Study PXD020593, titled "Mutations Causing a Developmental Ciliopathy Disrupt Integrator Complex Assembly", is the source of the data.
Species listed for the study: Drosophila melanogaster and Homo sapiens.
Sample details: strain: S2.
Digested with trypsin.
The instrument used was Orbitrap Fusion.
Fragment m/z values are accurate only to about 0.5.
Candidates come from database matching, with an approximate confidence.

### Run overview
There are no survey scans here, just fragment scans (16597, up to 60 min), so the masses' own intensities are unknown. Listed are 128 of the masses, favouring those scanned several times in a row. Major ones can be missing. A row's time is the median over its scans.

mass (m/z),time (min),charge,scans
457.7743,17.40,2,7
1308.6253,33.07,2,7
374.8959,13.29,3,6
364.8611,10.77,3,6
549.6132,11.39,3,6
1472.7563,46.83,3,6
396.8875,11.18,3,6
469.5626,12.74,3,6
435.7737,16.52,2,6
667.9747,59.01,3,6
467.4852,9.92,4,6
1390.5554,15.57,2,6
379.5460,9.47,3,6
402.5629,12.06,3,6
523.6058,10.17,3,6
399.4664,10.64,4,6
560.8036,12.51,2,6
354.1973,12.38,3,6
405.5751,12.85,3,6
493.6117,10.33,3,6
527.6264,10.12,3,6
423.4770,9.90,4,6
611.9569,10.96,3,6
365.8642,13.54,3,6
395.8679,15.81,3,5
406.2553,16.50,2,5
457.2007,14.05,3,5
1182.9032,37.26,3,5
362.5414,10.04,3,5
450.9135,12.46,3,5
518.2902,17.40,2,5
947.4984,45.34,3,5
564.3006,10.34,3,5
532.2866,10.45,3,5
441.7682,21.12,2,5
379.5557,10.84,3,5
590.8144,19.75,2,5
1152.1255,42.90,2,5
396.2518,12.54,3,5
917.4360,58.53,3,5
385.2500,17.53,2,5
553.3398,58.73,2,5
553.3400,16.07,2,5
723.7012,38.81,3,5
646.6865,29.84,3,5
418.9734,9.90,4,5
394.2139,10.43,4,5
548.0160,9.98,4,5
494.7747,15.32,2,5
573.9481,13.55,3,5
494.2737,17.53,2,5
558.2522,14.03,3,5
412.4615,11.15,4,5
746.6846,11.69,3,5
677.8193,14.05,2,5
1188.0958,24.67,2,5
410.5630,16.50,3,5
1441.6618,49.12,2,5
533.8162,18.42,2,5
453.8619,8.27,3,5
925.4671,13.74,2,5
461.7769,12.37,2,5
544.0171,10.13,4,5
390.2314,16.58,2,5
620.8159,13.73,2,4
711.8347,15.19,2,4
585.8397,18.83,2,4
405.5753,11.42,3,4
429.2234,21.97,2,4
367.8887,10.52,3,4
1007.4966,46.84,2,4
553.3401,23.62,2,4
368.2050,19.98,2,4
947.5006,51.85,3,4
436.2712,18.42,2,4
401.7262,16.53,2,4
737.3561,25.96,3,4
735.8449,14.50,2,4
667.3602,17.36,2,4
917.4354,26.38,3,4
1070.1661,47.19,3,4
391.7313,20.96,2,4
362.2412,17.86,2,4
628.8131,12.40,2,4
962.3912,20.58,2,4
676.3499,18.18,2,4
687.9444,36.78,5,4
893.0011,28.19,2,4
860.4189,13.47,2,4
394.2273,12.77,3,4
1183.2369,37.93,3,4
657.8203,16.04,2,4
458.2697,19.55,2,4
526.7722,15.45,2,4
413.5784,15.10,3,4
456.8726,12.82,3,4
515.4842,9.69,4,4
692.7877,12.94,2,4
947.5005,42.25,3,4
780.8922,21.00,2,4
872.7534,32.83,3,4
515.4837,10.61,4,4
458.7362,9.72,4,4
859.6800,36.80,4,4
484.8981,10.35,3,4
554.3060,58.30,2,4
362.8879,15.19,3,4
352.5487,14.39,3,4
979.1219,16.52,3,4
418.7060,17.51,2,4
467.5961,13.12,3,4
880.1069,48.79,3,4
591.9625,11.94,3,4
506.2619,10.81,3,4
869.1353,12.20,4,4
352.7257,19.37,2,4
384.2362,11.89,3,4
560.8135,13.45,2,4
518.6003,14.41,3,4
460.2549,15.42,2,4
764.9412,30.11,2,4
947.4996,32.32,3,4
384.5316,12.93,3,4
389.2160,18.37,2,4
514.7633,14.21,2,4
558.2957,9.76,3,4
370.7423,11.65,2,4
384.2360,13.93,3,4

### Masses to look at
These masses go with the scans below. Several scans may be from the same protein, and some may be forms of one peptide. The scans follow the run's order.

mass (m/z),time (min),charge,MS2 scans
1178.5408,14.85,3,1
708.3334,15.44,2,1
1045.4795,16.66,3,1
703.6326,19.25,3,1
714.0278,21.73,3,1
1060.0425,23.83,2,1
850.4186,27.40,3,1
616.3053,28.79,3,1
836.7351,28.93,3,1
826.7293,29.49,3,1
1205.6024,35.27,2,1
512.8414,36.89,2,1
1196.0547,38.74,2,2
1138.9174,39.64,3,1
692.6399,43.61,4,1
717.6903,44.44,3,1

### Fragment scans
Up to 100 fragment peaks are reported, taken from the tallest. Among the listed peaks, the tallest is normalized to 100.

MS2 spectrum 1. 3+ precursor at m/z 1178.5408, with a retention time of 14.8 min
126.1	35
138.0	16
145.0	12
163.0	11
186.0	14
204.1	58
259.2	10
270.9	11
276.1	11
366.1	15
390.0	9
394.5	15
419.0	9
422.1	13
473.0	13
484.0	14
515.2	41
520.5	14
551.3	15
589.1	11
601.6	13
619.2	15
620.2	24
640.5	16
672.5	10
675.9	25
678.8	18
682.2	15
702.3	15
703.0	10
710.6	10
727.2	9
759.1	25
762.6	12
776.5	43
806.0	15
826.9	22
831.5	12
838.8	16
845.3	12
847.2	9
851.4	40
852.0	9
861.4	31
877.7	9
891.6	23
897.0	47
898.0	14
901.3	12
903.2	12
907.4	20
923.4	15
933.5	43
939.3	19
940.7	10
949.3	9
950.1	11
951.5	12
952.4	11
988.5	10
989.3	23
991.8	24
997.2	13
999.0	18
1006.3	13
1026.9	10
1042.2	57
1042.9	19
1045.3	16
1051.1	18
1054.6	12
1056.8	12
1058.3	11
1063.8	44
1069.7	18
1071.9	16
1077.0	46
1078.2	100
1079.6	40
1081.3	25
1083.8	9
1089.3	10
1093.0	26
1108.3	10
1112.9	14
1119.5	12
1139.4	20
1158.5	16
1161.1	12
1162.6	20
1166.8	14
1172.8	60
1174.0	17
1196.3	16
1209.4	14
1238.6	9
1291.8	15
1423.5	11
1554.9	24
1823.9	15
Annotation: 1172.8 p-H2O^3; 1042.2 b22^2; 897.0 b19-H2O^2; 776.5 b16^2; 515.2 b4; 826.9 b17^2; 1209.4 b12; 1006.3 b21^2; 951.5 y10; 276.1 y2; 949.3 b20^2
Suggested sequence: ENRDPGHSGTSAASAITSASNAAPSSSANSGASTSATR - 0.90
Source protein: E3 ubiquitin-protein ligase RING1 (Sce, Q9VB08)

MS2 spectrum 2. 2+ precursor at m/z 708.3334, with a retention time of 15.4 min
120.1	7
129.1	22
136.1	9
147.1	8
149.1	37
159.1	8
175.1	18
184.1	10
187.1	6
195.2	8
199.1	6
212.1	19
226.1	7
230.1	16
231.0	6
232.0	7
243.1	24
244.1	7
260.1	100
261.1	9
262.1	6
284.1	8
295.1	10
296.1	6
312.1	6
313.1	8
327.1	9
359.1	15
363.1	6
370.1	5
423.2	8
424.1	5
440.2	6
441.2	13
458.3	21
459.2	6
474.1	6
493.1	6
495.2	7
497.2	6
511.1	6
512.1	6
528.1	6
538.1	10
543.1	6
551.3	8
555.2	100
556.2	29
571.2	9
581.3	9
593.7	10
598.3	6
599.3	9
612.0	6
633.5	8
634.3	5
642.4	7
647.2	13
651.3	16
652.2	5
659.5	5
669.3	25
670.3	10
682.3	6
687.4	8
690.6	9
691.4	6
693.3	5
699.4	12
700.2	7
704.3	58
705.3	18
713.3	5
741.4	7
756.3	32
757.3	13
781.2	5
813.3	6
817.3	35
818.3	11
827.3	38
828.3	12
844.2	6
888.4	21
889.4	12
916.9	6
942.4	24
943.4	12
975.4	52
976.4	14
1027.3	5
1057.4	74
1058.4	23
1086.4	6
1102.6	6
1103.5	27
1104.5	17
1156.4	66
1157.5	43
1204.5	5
Annotation: 260.1 b2; 555.2 y5; 1057.4 y10; 1156.4 y11; 1157.5 y11 iso1; 827.3 y8; 756.3 y7; 556.2 y5 iso1; 669.3 y6; 243.1 b2-NH3; 942.4 y9; 1058.4 y10 iso1; 458.3 y4; 175.1 y1; 651.3 y6-H2O; 359.1 b3; 441.2 y4-NH3; 757.3 y7 iso1; 828.3 y8 iso1; 943.4 y9 iso1; 699.4 p-H2O^2; 670.3 y6 iso1; 571.2 b5-H2O; 232.0 a2; 474.1 b4; 440.2 y4-H2O; 459.2 y4 iso1; 844.2 b8-NH3
Suggested sequence: MQVDDASNPPSVR - 0.99
Source protein: E3 ubiquitin-protein ligase RING1 (Sce, Q9VB08)

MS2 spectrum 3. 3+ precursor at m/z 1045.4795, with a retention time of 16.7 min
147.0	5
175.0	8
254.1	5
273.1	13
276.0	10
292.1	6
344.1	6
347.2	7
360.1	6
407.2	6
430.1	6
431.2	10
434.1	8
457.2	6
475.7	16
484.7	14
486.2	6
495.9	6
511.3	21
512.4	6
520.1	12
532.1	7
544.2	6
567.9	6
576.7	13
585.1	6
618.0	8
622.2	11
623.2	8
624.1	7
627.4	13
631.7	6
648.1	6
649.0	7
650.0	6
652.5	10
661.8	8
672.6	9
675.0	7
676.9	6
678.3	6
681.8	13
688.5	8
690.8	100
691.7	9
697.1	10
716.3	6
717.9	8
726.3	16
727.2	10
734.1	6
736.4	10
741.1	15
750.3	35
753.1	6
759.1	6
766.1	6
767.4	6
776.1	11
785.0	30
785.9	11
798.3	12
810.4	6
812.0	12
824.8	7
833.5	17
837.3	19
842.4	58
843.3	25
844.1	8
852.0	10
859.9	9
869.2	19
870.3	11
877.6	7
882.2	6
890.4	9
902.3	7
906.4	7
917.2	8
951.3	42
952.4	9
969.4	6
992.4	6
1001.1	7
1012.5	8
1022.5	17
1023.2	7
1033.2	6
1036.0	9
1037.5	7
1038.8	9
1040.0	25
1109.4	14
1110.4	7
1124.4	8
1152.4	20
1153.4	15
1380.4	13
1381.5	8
Compared with scan 1, this peptide measures about 399.18 Da lighter. Recurring here: that scan's y10. Shifted by that mass, divided by the ion's charge: scan 1's b16^2 to 576.7 (b13^2 here), b17^2 to 627.4 (b14^2 here), b22^2 to 842.4 (b19^2 here).
Annotation: 690.8 y15^2; 842.4 b19^2; 951.3 y10; 750.3 y8; 1152.4 b13; 837.3 y9; 1022.5 y11; 833.5 b19-H2O^2; 726.3 y16^2; 1153.4 b13 iso1; 1109.4 y12; 484.7 b11^2; 1380.4 y15; 627.4 b14^2; 576.7 b13^2; 520.1 b12^2; 798.3 b18-NH3^2 or b18-H2O^2; 622.2 y6; 276.0 y2 or b6^2; 952.4 y10 iso1; 1381.5 y15 iso1; 434.1 y4; 175.0 y1; 1110.4 y12 iso1; 407.2 b4
Suggested sequence: DPGHSGTSAASAITSASNAAPSSSANSGASTSATR - 0.99
Source protein: E3 ubiquitin-protein ligase RING1 (Sce, Q9VB08)

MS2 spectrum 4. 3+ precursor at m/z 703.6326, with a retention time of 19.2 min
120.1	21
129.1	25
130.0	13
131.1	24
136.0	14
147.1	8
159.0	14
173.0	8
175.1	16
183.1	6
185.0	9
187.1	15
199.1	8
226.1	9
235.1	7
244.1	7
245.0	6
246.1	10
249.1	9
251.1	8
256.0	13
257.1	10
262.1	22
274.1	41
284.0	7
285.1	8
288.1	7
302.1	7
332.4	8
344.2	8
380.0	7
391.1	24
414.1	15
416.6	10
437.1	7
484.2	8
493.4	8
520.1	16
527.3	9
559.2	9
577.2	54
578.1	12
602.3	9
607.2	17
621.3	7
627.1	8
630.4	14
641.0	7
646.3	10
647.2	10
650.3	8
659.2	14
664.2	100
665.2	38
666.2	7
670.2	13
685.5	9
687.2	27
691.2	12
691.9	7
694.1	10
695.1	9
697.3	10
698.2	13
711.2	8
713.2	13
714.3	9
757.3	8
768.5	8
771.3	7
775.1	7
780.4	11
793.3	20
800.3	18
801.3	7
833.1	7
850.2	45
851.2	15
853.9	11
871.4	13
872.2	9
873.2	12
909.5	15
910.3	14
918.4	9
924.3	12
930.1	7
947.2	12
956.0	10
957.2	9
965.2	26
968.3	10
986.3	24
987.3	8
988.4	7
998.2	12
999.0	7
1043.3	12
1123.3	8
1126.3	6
Annotation: 664.2 y6; 577.2 y5; 850.2 y8; 274.1 b2; 665.2 y6 iso1; 687.2 b5; 965.2 y9; 391.1 y3; 986.3 b8; 262.1 y2; 120.1 imm. F; 793.3 y7; 800.3 b6; 175.1 y1; 520.1 y4; 851.2 y8 iso1; 659.2 a5 or b12^2; 630.4 b11^2; 871.4 b7; 256.0 b2-H2O; 578.1 y5 iso1; 924.3 b17^2; 1043.3 b9; 780.4 y15^2; 246.1 a2; 646.3 y13-H2O^2 or y6-H2O; 968.3 b8-H2O or b18^2; 872.2 b7 iso1; 918.4 y17^2; 559.2 y5-H2O; 344.2 b5^2; 987.3 b8 iso1; 1123.3 y11; 621.3 b11-H2O^2; 244.1 y2-H2O; 771.3 y15-H2O^2; 801.3 b6 iso1; 1126.3 b10-H2O
Suggested sequence: LC(cam)FEHLADGTDGESGEESR - 0.99
Source protein: Mediator of RNA polymerase II transcription subunit 27 (MED27, Q9VNG0)

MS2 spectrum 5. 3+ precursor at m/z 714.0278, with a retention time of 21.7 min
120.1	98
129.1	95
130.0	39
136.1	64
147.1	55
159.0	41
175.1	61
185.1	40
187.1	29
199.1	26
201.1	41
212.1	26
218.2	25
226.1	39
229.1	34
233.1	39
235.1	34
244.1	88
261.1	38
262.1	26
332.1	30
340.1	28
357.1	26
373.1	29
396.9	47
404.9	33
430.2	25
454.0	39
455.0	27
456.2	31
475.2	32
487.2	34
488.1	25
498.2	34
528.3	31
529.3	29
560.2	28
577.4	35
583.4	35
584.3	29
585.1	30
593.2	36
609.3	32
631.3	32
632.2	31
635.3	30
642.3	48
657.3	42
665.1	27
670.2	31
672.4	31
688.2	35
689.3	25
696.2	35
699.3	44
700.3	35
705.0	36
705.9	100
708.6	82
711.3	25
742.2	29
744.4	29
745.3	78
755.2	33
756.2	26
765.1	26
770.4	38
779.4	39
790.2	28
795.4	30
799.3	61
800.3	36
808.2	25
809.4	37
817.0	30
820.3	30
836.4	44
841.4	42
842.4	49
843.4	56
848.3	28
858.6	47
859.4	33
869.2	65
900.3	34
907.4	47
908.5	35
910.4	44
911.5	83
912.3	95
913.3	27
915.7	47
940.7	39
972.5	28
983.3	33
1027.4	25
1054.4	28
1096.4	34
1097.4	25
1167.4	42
Annotation: 120.1 imm. F; 745.3 y6; 175.1 y1; 642.3 b11^2; 858.6 y7; 907.4 b8; 836.4 b7; 908.5 b8 iso1; 859.4 y7 iso1; 631.3 y5; 635.3 y16^3; 373.1 y6^2; 972.5 y8; 1054.4 b9
Suggested sequence: VHDHSFLAFNNLNQNTLR - 0.90
Source protein: Mediator of RNA polymerase II transcription subunit 27 (MED27, Q9VNG0)

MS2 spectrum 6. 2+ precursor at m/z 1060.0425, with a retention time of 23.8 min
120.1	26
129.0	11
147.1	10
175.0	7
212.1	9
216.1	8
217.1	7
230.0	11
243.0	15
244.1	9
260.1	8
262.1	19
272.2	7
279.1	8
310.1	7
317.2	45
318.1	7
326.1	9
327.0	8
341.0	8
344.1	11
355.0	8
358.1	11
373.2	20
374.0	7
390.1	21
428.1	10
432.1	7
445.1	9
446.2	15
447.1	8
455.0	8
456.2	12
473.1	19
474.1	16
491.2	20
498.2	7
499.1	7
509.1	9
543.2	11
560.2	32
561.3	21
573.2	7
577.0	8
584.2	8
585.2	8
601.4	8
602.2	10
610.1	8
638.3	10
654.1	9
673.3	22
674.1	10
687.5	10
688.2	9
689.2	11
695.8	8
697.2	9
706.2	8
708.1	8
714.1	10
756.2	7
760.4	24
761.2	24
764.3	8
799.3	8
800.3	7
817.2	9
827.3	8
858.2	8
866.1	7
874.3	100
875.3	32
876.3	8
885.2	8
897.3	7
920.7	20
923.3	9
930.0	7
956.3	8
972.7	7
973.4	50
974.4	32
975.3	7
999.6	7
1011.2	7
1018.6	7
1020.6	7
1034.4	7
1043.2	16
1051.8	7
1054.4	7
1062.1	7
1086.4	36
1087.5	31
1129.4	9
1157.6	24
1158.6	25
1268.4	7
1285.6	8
Annotation: 874.3 y8; 973.4 y9; 317.2 y3; 1086.4 y10; 875.3 y8 iso1; 974.4 y9 iso1; 560.2 y5; 1087.5 y10 iso1; 1157.6 y11; 760.4 y7; 673.3 y6; 390.1 b3; 491.2 b4; 373.2 b3-NH3; 262.1 b2; 473.1 b4-H2O; 446.2 y4; 129.0 y1-H2O; 543.2 y5-NH3; 689.2 b6-NH3; 674.1 y6 iso1; 428.1 y4-H2O; 602.2 b5-NH3; 147.1 y1; 817.2 b7-NH3; 1129.4 b10-NH3; 706.2 b6; 1285.6 y12; 260.1 y2; 374.0 b3-NH3 iso1
Suggested sequence: FNQTQSQQALVNSINEGIK - 0.99
Source protein: E3 ubiquitin-protein ligase RING1 (Sce, Q9VB08)

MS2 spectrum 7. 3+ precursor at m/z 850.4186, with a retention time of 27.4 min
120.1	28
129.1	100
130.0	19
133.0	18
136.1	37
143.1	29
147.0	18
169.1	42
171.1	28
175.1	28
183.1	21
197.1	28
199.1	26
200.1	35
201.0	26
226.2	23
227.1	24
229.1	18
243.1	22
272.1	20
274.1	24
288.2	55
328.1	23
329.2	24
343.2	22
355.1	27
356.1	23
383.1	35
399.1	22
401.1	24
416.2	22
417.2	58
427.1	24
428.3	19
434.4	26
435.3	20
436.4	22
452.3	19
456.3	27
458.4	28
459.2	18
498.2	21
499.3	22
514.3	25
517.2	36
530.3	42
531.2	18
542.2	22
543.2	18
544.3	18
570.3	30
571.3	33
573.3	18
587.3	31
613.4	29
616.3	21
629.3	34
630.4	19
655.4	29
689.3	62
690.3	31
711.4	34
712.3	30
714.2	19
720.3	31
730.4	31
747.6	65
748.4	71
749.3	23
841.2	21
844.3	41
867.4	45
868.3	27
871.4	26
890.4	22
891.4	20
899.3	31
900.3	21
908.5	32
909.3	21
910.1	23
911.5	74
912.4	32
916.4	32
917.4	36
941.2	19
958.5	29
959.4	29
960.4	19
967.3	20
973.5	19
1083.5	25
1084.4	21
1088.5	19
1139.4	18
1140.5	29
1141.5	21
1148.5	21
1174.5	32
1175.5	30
Annotation: -
Suggested sequence: unknown

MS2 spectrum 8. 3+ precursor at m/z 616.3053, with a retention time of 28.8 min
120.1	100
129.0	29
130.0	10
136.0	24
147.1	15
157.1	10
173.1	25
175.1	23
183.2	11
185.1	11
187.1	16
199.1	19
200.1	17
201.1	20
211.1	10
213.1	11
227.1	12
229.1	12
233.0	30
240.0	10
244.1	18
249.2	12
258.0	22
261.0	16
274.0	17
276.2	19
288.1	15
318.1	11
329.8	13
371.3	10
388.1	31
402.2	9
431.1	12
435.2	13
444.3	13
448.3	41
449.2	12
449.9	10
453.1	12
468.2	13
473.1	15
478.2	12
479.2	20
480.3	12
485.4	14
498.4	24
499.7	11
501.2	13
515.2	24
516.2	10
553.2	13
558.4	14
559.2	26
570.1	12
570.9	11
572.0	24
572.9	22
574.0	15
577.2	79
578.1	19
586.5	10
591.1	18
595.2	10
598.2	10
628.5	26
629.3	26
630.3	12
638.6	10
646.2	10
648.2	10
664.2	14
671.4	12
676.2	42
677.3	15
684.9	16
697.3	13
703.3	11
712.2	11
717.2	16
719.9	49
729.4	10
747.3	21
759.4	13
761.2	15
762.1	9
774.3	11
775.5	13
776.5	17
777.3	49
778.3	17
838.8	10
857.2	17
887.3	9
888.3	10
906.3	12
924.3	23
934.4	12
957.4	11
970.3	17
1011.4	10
Annotation: 120.1 imm. F; 577.2 y5; 777.3 y7; 676.2 y6; 448.3 y4; 388.1 b3; 175.1 y1; 924.3 y8; 578.1 y5 iso1; 276.2 y2; 778.3 y7 iso1; 274.0 b2; 677.3 y6 iso1; 501.2 b4; 449.2 y4 iso1; 1011.4 y9; 648.2 b5; 586.5 b10^2
Suggested sequence: LC(cam)NIFSTSFTVETATR - 0.90
Source protein: DNA topoisomerase 2 (Top2, P15348)

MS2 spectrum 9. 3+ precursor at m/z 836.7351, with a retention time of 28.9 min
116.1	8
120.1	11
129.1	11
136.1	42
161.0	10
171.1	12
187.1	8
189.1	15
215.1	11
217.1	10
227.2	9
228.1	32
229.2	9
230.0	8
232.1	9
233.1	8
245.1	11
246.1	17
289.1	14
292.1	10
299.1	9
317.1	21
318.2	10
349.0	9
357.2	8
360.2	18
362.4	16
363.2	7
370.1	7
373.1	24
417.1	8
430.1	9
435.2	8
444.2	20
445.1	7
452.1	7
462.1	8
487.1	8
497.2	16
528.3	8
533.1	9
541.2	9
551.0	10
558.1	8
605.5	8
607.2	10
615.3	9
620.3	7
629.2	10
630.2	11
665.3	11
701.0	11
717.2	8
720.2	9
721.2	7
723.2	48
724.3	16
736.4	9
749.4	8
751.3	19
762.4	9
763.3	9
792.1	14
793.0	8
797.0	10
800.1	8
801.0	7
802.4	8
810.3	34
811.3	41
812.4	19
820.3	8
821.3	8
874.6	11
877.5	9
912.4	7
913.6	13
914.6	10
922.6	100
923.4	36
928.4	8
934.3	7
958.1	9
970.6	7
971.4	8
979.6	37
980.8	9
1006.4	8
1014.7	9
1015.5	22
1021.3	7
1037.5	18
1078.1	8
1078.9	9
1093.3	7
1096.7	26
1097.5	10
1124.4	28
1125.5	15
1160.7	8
Annotation: 922.6 y17^2; 723.2 y7; 136.1 imm. Y; 979.6 y18^2; 923.4 y9; 810.3 y8; 228.1 b3-H2O; 1124.4 y11; 1096.7 y20^2; 317.1 b4; 1037.5 y10 or b10; 360.2 y4; 246.1 b3; 724.3 y7 iso1; 362.4 y7^2; 497.2 y5; 189.1 b2; 1125.5 y11 iso1; 289.1 a4; 171.1 b2-H2O; 215.1 y2-NH3; 701.0 y13^2; 120.1 imm. F; 665.3 b7; 232.1 y2; 736.4 y14^2 or b14^2; 299.1 b4-H2O; 762.4 b8; 1160.7 y22^2; 970.6 y18-H2O^2; 452.1 a5
Suggested sequence: STGAYANPFQAYLSNLSPEHGAGR - 0.99
Source protein: Isoform 2 of Proteasomal ubiquitin receptor ADRM1 homolog (Rpn13, Q7K2G1-2)

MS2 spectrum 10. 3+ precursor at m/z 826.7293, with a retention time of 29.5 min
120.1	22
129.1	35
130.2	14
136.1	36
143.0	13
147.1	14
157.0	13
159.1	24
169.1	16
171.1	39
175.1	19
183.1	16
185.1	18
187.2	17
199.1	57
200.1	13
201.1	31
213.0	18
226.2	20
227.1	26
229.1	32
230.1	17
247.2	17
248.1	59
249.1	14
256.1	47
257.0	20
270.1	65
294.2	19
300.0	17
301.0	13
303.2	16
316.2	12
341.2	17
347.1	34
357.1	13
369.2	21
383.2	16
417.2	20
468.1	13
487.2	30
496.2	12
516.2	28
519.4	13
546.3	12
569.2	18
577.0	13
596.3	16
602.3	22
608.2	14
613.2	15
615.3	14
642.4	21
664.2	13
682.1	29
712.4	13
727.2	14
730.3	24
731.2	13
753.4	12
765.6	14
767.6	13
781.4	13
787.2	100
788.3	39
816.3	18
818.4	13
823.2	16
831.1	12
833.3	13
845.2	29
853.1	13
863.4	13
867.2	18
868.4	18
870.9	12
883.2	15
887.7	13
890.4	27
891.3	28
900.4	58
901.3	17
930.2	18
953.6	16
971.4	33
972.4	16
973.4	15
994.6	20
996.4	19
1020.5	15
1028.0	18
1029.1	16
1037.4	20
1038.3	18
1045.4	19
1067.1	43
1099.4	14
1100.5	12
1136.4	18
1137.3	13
Annotation: 787.2 y7; 248.1 b2; 900.4 y8; 788.3 y7 iso1; 136.1 imm. Y; 347.1 b3; 971.4 y9; 487.2 y4; 159.1 imm. W; 730.3 y6; 602.3 y5; 175.1 y1; 996.4 b18^2; 868.4 y15^2; 901.3 y8 iso1; 972.4 y9 iso1; 303.2 y2; 1099.4 y10; 731.2 y6 iso1
Suggested sequence: SC(cam)VPDSPVWYSTQALGQDALQR - 0.99
Source protein: Without children, isoform B (woc, A8JRE3)

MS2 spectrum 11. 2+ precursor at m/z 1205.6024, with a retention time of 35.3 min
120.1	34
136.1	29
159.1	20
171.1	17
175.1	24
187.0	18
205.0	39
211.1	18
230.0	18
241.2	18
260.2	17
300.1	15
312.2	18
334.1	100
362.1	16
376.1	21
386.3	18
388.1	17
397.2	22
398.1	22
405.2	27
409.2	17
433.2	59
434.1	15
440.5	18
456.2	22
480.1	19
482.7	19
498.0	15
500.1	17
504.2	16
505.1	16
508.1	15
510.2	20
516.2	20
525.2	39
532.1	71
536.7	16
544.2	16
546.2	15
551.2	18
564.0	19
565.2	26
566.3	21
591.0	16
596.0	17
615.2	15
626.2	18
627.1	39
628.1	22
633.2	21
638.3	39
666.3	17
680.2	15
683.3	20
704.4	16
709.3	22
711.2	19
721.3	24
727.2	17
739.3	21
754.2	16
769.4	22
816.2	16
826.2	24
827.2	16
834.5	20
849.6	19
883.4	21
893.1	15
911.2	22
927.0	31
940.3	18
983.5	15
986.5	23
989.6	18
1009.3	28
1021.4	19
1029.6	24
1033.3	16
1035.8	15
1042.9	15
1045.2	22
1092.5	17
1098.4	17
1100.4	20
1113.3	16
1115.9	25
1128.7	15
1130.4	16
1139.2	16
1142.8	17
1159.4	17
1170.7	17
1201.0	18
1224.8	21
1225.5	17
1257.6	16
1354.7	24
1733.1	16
Annotation: 334.1 b3; 532.1 b5; 433.2 b4; 525.2 y4; 638.3 y5; 205.0 b2; 120.1 imm. F; 136.1 imm. Y; 1354.7 y11; 1029.6 y8; 826.2 b7; 397.2 y3; 883.4 y7-NH3; 187.0 b2-H2O; 989.6 y16^2; 260.2 y2; 1257.6 y10; 827.2 b7 iso1; 504.2 a5; 434.1 b4 iso1
Suggested sequence: GFEVVYMTEPIDEYVIQHLK - 0.99
Source protein: Heat shock protein 83 (Hsp83, P02828)

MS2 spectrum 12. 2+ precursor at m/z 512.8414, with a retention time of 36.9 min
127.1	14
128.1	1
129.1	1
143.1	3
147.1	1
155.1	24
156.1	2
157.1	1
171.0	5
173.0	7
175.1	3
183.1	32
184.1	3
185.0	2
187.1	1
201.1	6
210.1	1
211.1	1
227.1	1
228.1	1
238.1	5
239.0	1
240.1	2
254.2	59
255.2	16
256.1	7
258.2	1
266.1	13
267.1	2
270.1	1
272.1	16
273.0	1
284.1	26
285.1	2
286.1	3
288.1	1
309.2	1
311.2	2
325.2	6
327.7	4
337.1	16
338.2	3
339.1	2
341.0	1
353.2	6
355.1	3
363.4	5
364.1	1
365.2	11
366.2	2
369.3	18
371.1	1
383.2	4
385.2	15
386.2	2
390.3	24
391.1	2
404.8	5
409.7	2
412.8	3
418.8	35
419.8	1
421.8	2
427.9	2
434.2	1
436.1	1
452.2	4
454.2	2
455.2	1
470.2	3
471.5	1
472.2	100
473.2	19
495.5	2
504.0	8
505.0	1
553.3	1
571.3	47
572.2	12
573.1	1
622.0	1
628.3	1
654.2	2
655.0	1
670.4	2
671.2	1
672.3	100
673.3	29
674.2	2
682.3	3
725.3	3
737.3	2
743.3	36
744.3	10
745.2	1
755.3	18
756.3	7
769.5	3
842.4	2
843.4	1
Annotation: -
Suggested sequence: none found

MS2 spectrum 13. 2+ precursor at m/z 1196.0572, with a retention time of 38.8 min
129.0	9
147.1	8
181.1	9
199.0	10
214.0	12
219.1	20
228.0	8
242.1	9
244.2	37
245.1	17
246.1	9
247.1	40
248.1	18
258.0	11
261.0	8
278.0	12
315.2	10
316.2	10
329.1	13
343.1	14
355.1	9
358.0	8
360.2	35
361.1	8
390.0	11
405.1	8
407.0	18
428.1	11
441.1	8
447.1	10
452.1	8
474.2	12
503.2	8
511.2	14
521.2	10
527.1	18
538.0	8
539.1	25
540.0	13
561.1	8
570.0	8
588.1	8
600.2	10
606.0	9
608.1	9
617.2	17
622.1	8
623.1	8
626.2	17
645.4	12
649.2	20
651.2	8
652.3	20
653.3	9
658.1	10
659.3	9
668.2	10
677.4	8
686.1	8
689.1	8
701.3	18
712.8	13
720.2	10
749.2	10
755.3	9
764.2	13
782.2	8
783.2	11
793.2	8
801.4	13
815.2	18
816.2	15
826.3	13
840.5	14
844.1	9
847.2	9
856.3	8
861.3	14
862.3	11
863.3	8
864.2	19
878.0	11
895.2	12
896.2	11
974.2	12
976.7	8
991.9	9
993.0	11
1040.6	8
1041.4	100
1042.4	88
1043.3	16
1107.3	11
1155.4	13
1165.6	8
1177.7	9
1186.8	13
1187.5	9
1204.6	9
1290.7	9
Annotation: 1041.4 y8; 247.1 b2; 360.2 b3; 539.1 y4; 219.1 a2; 652.3 y5; 815.2 y6; 278.0 y2; 1107.3 b9-NH3; 720.2 b6; 521.2 y4-H2O; 129.0 y1-H2O; 653.3 y5 iso1; 147.1 y1; 361.1 b3 iso1; 261.0 y2-NH3; 588.1 b5-H2O
Suggested sequence: VFIMDNC(cam)EDLIPEYLNFMK - 0.99
Source protein: Heat shock protein 83 (Hsp83, P02828)

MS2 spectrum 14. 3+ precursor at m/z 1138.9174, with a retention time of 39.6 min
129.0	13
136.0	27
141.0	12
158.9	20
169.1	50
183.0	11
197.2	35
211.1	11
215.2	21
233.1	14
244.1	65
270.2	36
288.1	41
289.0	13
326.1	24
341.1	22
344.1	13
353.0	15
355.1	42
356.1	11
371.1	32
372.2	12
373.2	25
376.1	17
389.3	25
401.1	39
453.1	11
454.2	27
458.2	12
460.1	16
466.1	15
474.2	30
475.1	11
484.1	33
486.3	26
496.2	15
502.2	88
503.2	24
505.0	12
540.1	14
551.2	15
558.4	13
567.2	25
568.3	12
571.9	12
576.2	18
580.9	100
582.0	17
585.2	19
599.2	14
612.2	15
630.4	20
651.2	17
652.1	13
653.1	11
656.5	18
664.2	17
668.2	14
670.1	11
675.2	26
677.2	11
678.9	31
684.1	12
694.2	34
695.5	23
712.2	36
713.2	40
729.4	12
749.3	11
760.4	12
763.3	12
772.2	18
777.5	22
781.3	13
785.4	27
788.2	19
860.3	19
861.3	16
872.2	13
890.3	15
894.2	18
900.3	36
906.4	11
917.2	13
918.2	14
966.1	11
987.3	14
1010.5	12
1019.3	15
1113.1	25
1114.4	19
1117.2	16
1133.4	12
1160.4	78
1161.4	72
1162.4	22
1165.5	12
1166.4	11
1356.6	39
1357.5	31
Annotation: 580.9 y10^2; 502.2 b5; 1160.4 y10; 1161.4 y10 iso1; 244.1 y2; 355.1 y3-H2O; 288.1 b3; 401.1 b4; 1356.6 y12; 712.2 b7; 900.3 y8; 484.1 b5-H2O; 678.9 y12^2; 1357.5 y12 iso1; 474.2 a5; 785.4 y7; 136.0 imm. Y; 486.3 y4; 373.2 y3; 567.2 y5-H2O; 503.2 b5 iso1; 158.9 b2; 630.4 y11^2; 585.2 y5; 599.2 b6; 781.3 a8; 129.0 y1-H2O; 729.4 y13^2; 568.3 y5-H2O iso1; 1165.5 b11
Suggested sequence: GTEITPLPENLITGYMLGGTPVPYDEAVLEPK - 0.99
Source protein: a variant or close relative of ATP-dependent DNA helicase II subunit 2 (ku80, L0CQ20)

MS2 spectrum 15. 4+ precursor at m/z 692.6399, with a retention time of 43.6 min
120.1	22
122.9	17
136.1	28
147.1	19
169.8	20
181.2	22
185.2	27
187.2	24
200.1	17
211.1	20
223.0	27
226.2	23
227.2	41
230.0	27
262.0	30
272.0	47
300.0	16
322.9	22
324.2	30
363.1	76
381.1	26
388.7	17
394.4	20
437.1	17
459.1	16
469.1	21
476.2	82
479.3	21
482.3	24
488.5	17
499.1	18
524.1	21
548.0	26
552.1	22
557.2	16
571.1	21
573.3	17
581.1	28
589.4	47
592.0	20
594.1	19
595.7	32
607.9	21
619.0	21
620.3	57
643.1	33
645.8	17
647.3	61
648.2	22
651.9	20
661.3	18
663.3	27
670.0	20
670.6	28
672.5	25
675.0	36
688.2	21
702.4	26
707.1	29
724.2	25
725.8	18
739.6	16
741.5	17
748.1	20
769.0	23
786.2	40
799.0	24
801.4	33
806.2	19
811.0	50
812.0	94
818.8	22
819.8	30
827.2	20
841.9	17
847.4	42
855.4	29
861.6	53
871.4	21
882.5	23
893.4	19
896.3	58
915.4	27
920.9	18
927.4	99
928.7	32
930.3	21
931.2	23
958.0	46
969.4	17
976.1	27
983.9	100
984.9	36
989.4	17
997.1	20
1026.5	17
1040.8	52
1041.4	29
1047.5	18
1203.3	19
Annotation: 983.9 b19^2; 927.4 b18^2; 812.0 y15^2; 476.2 y4; 363.1 y3; 647.3 b6; 896.3 y17^2; 1040.8 b20^2; 589.4 y5; 847.4 b8; 801.4 y7; 262.0 y2; 648.2 b6 iso1; 211.1 b2; 806.2 b16^2; 1203.3 b23^2; 1047.5 b10
Suggested sequence: IPPNPQEAEAVSAAVHELLLVLLTSR - 0.98
Source protein: Nucleolar pre-ribosomal-associated protein 1 (Dmel\CG12499, Q9VD07)

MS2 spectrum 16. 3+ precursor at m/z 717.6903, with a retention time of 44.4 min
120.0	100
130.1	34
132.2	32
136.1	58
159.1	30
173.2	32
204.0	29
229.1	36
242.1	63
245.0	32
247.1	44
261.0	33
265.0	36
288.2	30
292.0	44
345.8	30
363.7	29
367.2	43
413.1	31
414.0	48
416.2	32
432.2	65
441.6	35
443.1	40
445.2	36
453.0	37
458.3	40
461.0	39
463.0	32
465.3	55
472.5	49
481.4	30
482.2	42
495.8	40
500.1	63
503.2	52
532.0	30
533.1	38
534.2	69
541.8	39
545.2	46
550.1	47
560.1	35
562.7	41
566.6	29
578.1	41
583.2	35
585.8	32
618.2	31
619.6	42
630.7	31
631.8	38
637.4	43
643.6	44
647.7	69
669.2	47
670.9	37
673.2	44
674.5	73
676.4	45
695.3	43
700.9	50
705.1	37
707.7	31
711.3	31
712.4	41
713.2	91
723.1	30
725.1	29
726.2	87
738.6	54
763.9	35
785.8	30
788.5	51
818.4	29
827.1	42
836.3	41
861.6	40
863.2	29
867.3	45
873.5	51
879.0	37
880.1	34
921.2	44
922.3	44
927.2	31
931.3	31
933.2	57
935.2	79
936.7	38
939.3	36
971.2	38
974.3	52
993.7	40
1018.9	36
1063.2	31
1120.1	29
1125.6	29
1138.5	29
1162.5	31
Annotation: -
Suggested sequence: none found

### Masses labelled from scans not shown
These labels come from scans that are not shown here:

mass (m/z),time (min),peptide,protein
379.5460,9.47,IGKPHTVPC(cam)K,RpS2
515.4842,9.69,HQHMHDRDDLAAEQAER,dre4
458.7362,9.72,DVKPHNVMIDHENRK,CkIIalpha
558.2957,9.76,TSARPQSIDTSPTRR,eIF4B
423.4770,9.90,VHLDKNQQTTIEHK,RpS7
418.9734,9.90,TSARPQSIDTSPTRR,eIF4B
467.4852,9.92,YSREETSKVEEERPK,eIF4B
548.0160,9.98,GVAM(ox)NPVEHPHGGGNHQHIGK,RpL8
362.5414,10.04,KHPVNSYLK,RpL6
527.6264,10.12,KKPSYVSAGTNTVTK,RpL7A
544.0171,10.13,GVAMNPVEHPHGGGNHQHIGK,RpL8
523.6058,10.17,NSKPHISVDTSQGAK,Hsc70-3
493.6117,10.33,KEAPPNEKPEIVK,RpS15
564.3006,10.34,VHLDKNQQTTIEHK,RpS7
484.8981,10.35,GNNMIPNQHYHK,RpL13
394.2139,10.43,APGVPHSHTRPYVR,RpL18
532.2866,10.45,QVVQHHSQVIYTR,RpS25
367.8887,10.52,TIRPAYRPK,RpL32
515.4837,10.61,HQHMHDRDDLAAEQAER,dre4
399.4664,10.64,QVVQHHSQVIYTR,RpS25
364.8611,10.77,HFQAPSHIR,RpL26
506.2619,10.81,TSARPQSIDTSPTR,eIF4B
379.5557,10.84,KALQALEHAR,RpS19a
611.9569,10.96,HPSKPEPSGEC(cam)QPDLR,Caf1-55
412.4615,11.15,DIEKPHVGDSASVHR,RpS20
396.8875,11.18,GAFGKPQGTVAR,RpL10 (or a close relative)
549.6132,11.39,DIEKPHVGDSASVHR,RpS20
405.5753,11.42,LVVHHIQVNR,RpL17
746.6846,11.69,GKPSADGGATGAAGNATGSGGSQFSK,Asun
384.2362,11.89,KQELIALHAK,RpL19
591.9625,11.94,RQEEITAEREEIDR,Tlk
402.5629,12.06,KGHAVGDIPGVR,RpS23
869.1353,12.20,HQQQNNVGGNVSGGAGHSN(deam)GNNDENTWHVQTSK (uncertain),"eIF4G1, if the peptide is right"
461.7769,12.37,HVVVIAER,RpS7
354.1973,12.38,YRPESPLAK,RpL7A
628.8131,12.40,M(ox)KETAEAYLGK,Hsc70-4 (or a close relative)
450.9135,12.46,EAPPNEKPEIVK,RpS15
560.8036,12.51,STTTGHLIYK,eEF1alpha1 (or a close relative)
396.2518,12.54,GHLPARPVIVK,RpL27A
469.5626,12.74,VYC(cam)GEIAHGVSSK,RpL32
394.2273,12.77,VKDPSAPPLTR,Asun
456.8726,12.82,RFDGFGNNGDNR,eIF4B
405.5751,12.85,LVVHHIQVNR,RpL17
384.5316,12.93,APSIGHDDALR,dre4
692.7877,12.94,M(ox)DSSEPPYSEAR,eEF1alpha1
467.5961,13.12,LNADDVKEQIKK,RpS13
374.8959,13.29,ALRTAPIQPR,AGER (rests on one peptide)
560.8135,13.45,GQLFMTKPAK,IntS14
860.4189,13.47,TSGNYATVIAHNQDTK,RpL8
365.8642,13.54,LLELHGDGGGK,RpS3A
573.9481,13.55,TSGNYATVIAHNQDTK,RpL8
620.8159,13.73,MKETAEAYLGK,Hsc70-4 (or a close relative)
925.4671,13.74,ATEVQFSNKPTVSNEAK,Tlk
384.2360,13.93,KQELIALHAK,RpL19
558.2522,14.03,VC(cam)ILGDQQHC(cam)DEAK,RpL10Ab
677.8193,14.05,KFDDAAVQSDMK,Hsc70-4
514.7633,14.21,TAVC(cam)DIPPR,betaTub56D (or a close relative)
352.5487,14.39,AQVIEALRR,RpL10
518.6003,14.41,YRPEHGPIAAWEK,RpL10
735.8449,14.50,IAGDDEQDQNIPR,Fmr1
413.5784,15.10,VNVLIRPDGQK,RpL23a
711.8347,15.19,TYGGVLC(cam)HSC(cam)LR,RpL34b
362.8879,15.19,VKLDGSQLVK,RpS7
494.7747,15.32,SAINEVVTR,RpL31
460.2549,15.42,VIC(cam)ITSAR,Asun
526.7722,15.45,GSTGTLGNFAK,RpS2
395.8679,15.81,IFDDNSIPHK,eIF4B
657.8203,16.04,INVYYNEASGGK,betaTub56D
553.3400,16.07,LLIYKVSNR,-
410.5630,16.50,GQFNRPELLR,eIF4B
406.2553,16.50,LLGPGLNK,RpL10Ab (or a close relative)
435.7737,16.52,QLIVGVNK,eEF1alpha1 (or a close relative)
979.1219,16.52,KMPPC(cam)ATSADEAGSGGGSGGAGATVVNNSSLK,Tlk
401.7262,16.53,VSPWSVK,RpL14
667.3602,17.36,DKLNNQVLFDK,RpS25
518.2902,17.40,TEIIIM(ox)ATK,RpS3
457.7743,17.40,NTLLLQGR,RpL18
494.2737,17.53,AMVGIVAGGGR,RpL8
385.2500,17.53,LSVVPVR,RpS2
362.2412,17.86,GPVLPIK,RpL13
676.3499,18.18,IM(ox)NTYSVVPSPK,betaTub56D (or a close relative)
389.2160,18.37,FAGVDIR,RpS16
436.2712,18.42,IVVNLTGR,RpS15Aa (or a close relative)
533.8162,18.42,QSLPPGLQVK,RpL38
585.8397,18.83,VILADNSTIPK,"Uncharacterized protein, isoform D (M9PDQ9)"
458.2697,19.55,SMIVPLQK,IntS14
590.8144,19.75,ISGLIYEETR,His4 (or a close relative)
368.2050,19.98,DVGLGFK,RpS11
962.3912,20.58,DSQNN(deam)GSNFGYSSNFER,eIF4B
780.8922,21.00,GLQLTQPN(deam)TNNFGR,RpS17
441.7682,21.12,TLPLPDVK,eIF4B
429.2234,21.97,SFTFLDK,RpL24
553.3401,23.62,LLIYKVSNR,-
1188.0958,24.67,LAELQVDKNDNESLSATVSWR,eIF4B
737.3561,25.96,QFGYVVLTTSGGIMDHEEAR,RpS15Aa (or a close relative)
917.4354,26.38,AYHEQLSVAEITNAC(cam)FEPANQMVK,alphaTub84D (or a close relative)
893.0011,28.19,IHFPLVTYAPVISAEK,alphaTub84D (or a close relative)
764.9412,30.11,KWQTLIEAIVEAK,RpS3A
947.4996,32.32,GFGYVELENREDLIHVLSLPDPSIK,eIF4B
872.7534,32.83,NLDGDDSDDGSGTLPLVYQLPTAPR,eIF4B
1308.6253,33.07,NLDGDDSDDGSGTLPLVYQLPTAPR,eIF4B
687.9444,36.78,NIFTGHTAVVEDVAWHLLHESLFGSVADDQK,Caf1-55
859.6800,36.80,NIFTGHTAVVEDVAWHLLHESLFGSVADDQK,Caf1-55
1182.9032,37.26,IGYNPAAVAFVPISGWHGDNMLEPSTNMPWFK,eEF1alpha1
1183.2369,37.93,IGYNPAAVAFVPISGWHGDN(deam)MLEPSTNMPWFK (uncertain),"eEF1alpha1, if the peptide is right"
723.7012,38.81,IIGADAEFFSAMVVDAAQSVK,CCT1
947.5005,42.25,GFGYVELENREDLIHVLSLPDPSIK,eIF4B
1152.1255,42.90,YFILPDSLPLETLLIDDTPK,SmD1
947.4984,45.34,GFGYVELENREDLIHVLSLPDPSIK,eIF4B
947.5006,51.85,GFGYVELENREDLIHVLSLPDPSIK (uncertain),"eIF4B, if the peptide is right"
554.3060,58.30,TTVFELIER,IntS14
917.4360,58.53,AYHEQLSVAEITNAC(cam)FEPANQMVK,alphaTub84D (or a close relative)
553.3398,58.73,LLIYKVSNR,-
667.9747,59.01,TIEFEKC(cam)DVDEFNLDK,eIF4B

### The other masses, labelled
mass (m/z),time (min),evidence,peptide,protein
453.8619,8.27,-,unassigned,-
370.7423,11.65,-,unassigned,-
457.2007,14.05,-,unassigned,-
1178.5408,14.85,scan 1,ENRDPGHSGTSAASAITSASNAAPSSSANSGASTSATR,Sce
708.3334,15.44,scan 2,MQVDDASNPPSVR,Sce
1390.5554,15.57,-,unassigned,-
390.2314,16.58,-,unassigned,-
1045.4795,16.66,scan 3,DPGHSGTSAASAITSASNAAPSSSANSGASTSATR,Sce
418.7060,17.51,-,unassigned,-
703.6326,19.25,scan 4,LC(cam)FEHLADGTDGESGEESR,MED27
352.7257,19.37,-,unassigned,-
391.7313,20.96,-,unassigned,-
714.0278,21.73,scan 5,VHDHSFLAFNNLNQNTLR,MED27
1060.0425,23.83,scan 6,FNQTQSQQALVNSINEGIK,Sce
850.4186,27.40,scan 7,unassigned,-
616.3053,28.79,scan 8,LC(cam)NIFSTSFTVETATR,Top2
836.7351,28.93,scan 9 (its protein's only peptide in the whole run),STGAYANPFQAYLSNLSPEHGAGR,Rpn13 (rests on one peptide)
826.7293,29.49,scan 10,SC(cam)VPDSPVWYSTQALGQDALQR,woc
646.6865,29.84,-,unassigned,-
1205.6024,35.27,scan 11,GFEVVYMTEPIDEYVIQHLK,Hsp83
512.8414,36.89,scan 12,unassigned,-
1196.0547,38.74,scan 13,VFIMDNC(cam)EDLIPEYLNFMK,Hsp83
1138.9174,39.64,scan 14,GTEITPLPENLITGYMLGGTPVPYDEAVLEPK,a variant or close relative of ku80
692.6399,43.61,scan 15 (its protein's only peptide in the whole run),IPPNPQEAEAVSAAVHELLLVLLTSR,Nucleolar pre-ribosomal-associated protein 1 (Q9VD07) (rests on one peptide)
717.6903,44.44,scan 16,unassigned,-
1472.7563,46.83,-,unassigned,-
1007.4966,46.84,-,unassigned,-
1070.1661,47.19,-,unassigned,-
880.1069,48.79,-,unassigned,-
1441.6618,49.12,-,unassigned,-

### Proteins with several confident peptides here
- Scans 1, 2, 3 and 6: 4 peptides of E3 ubiquitin-protein ligase RING1 (Sce, Q9VB08). These scans cover residues 126-144 and 215-265 of its 435 residues.
- Scans 4 and 5: 2 peptides of Mediator of RNA polymerase II transcription subunit 27 (MED27, Q9VNG0). These scans cover residues 20-38 and 106-123 of its 293 residues.
- Scans 11 and 13: 2 peptides of Heat shock protein 83 (Hsp83, P02828). These scans cover residues 353-371 and 500-519 of its 717 residues.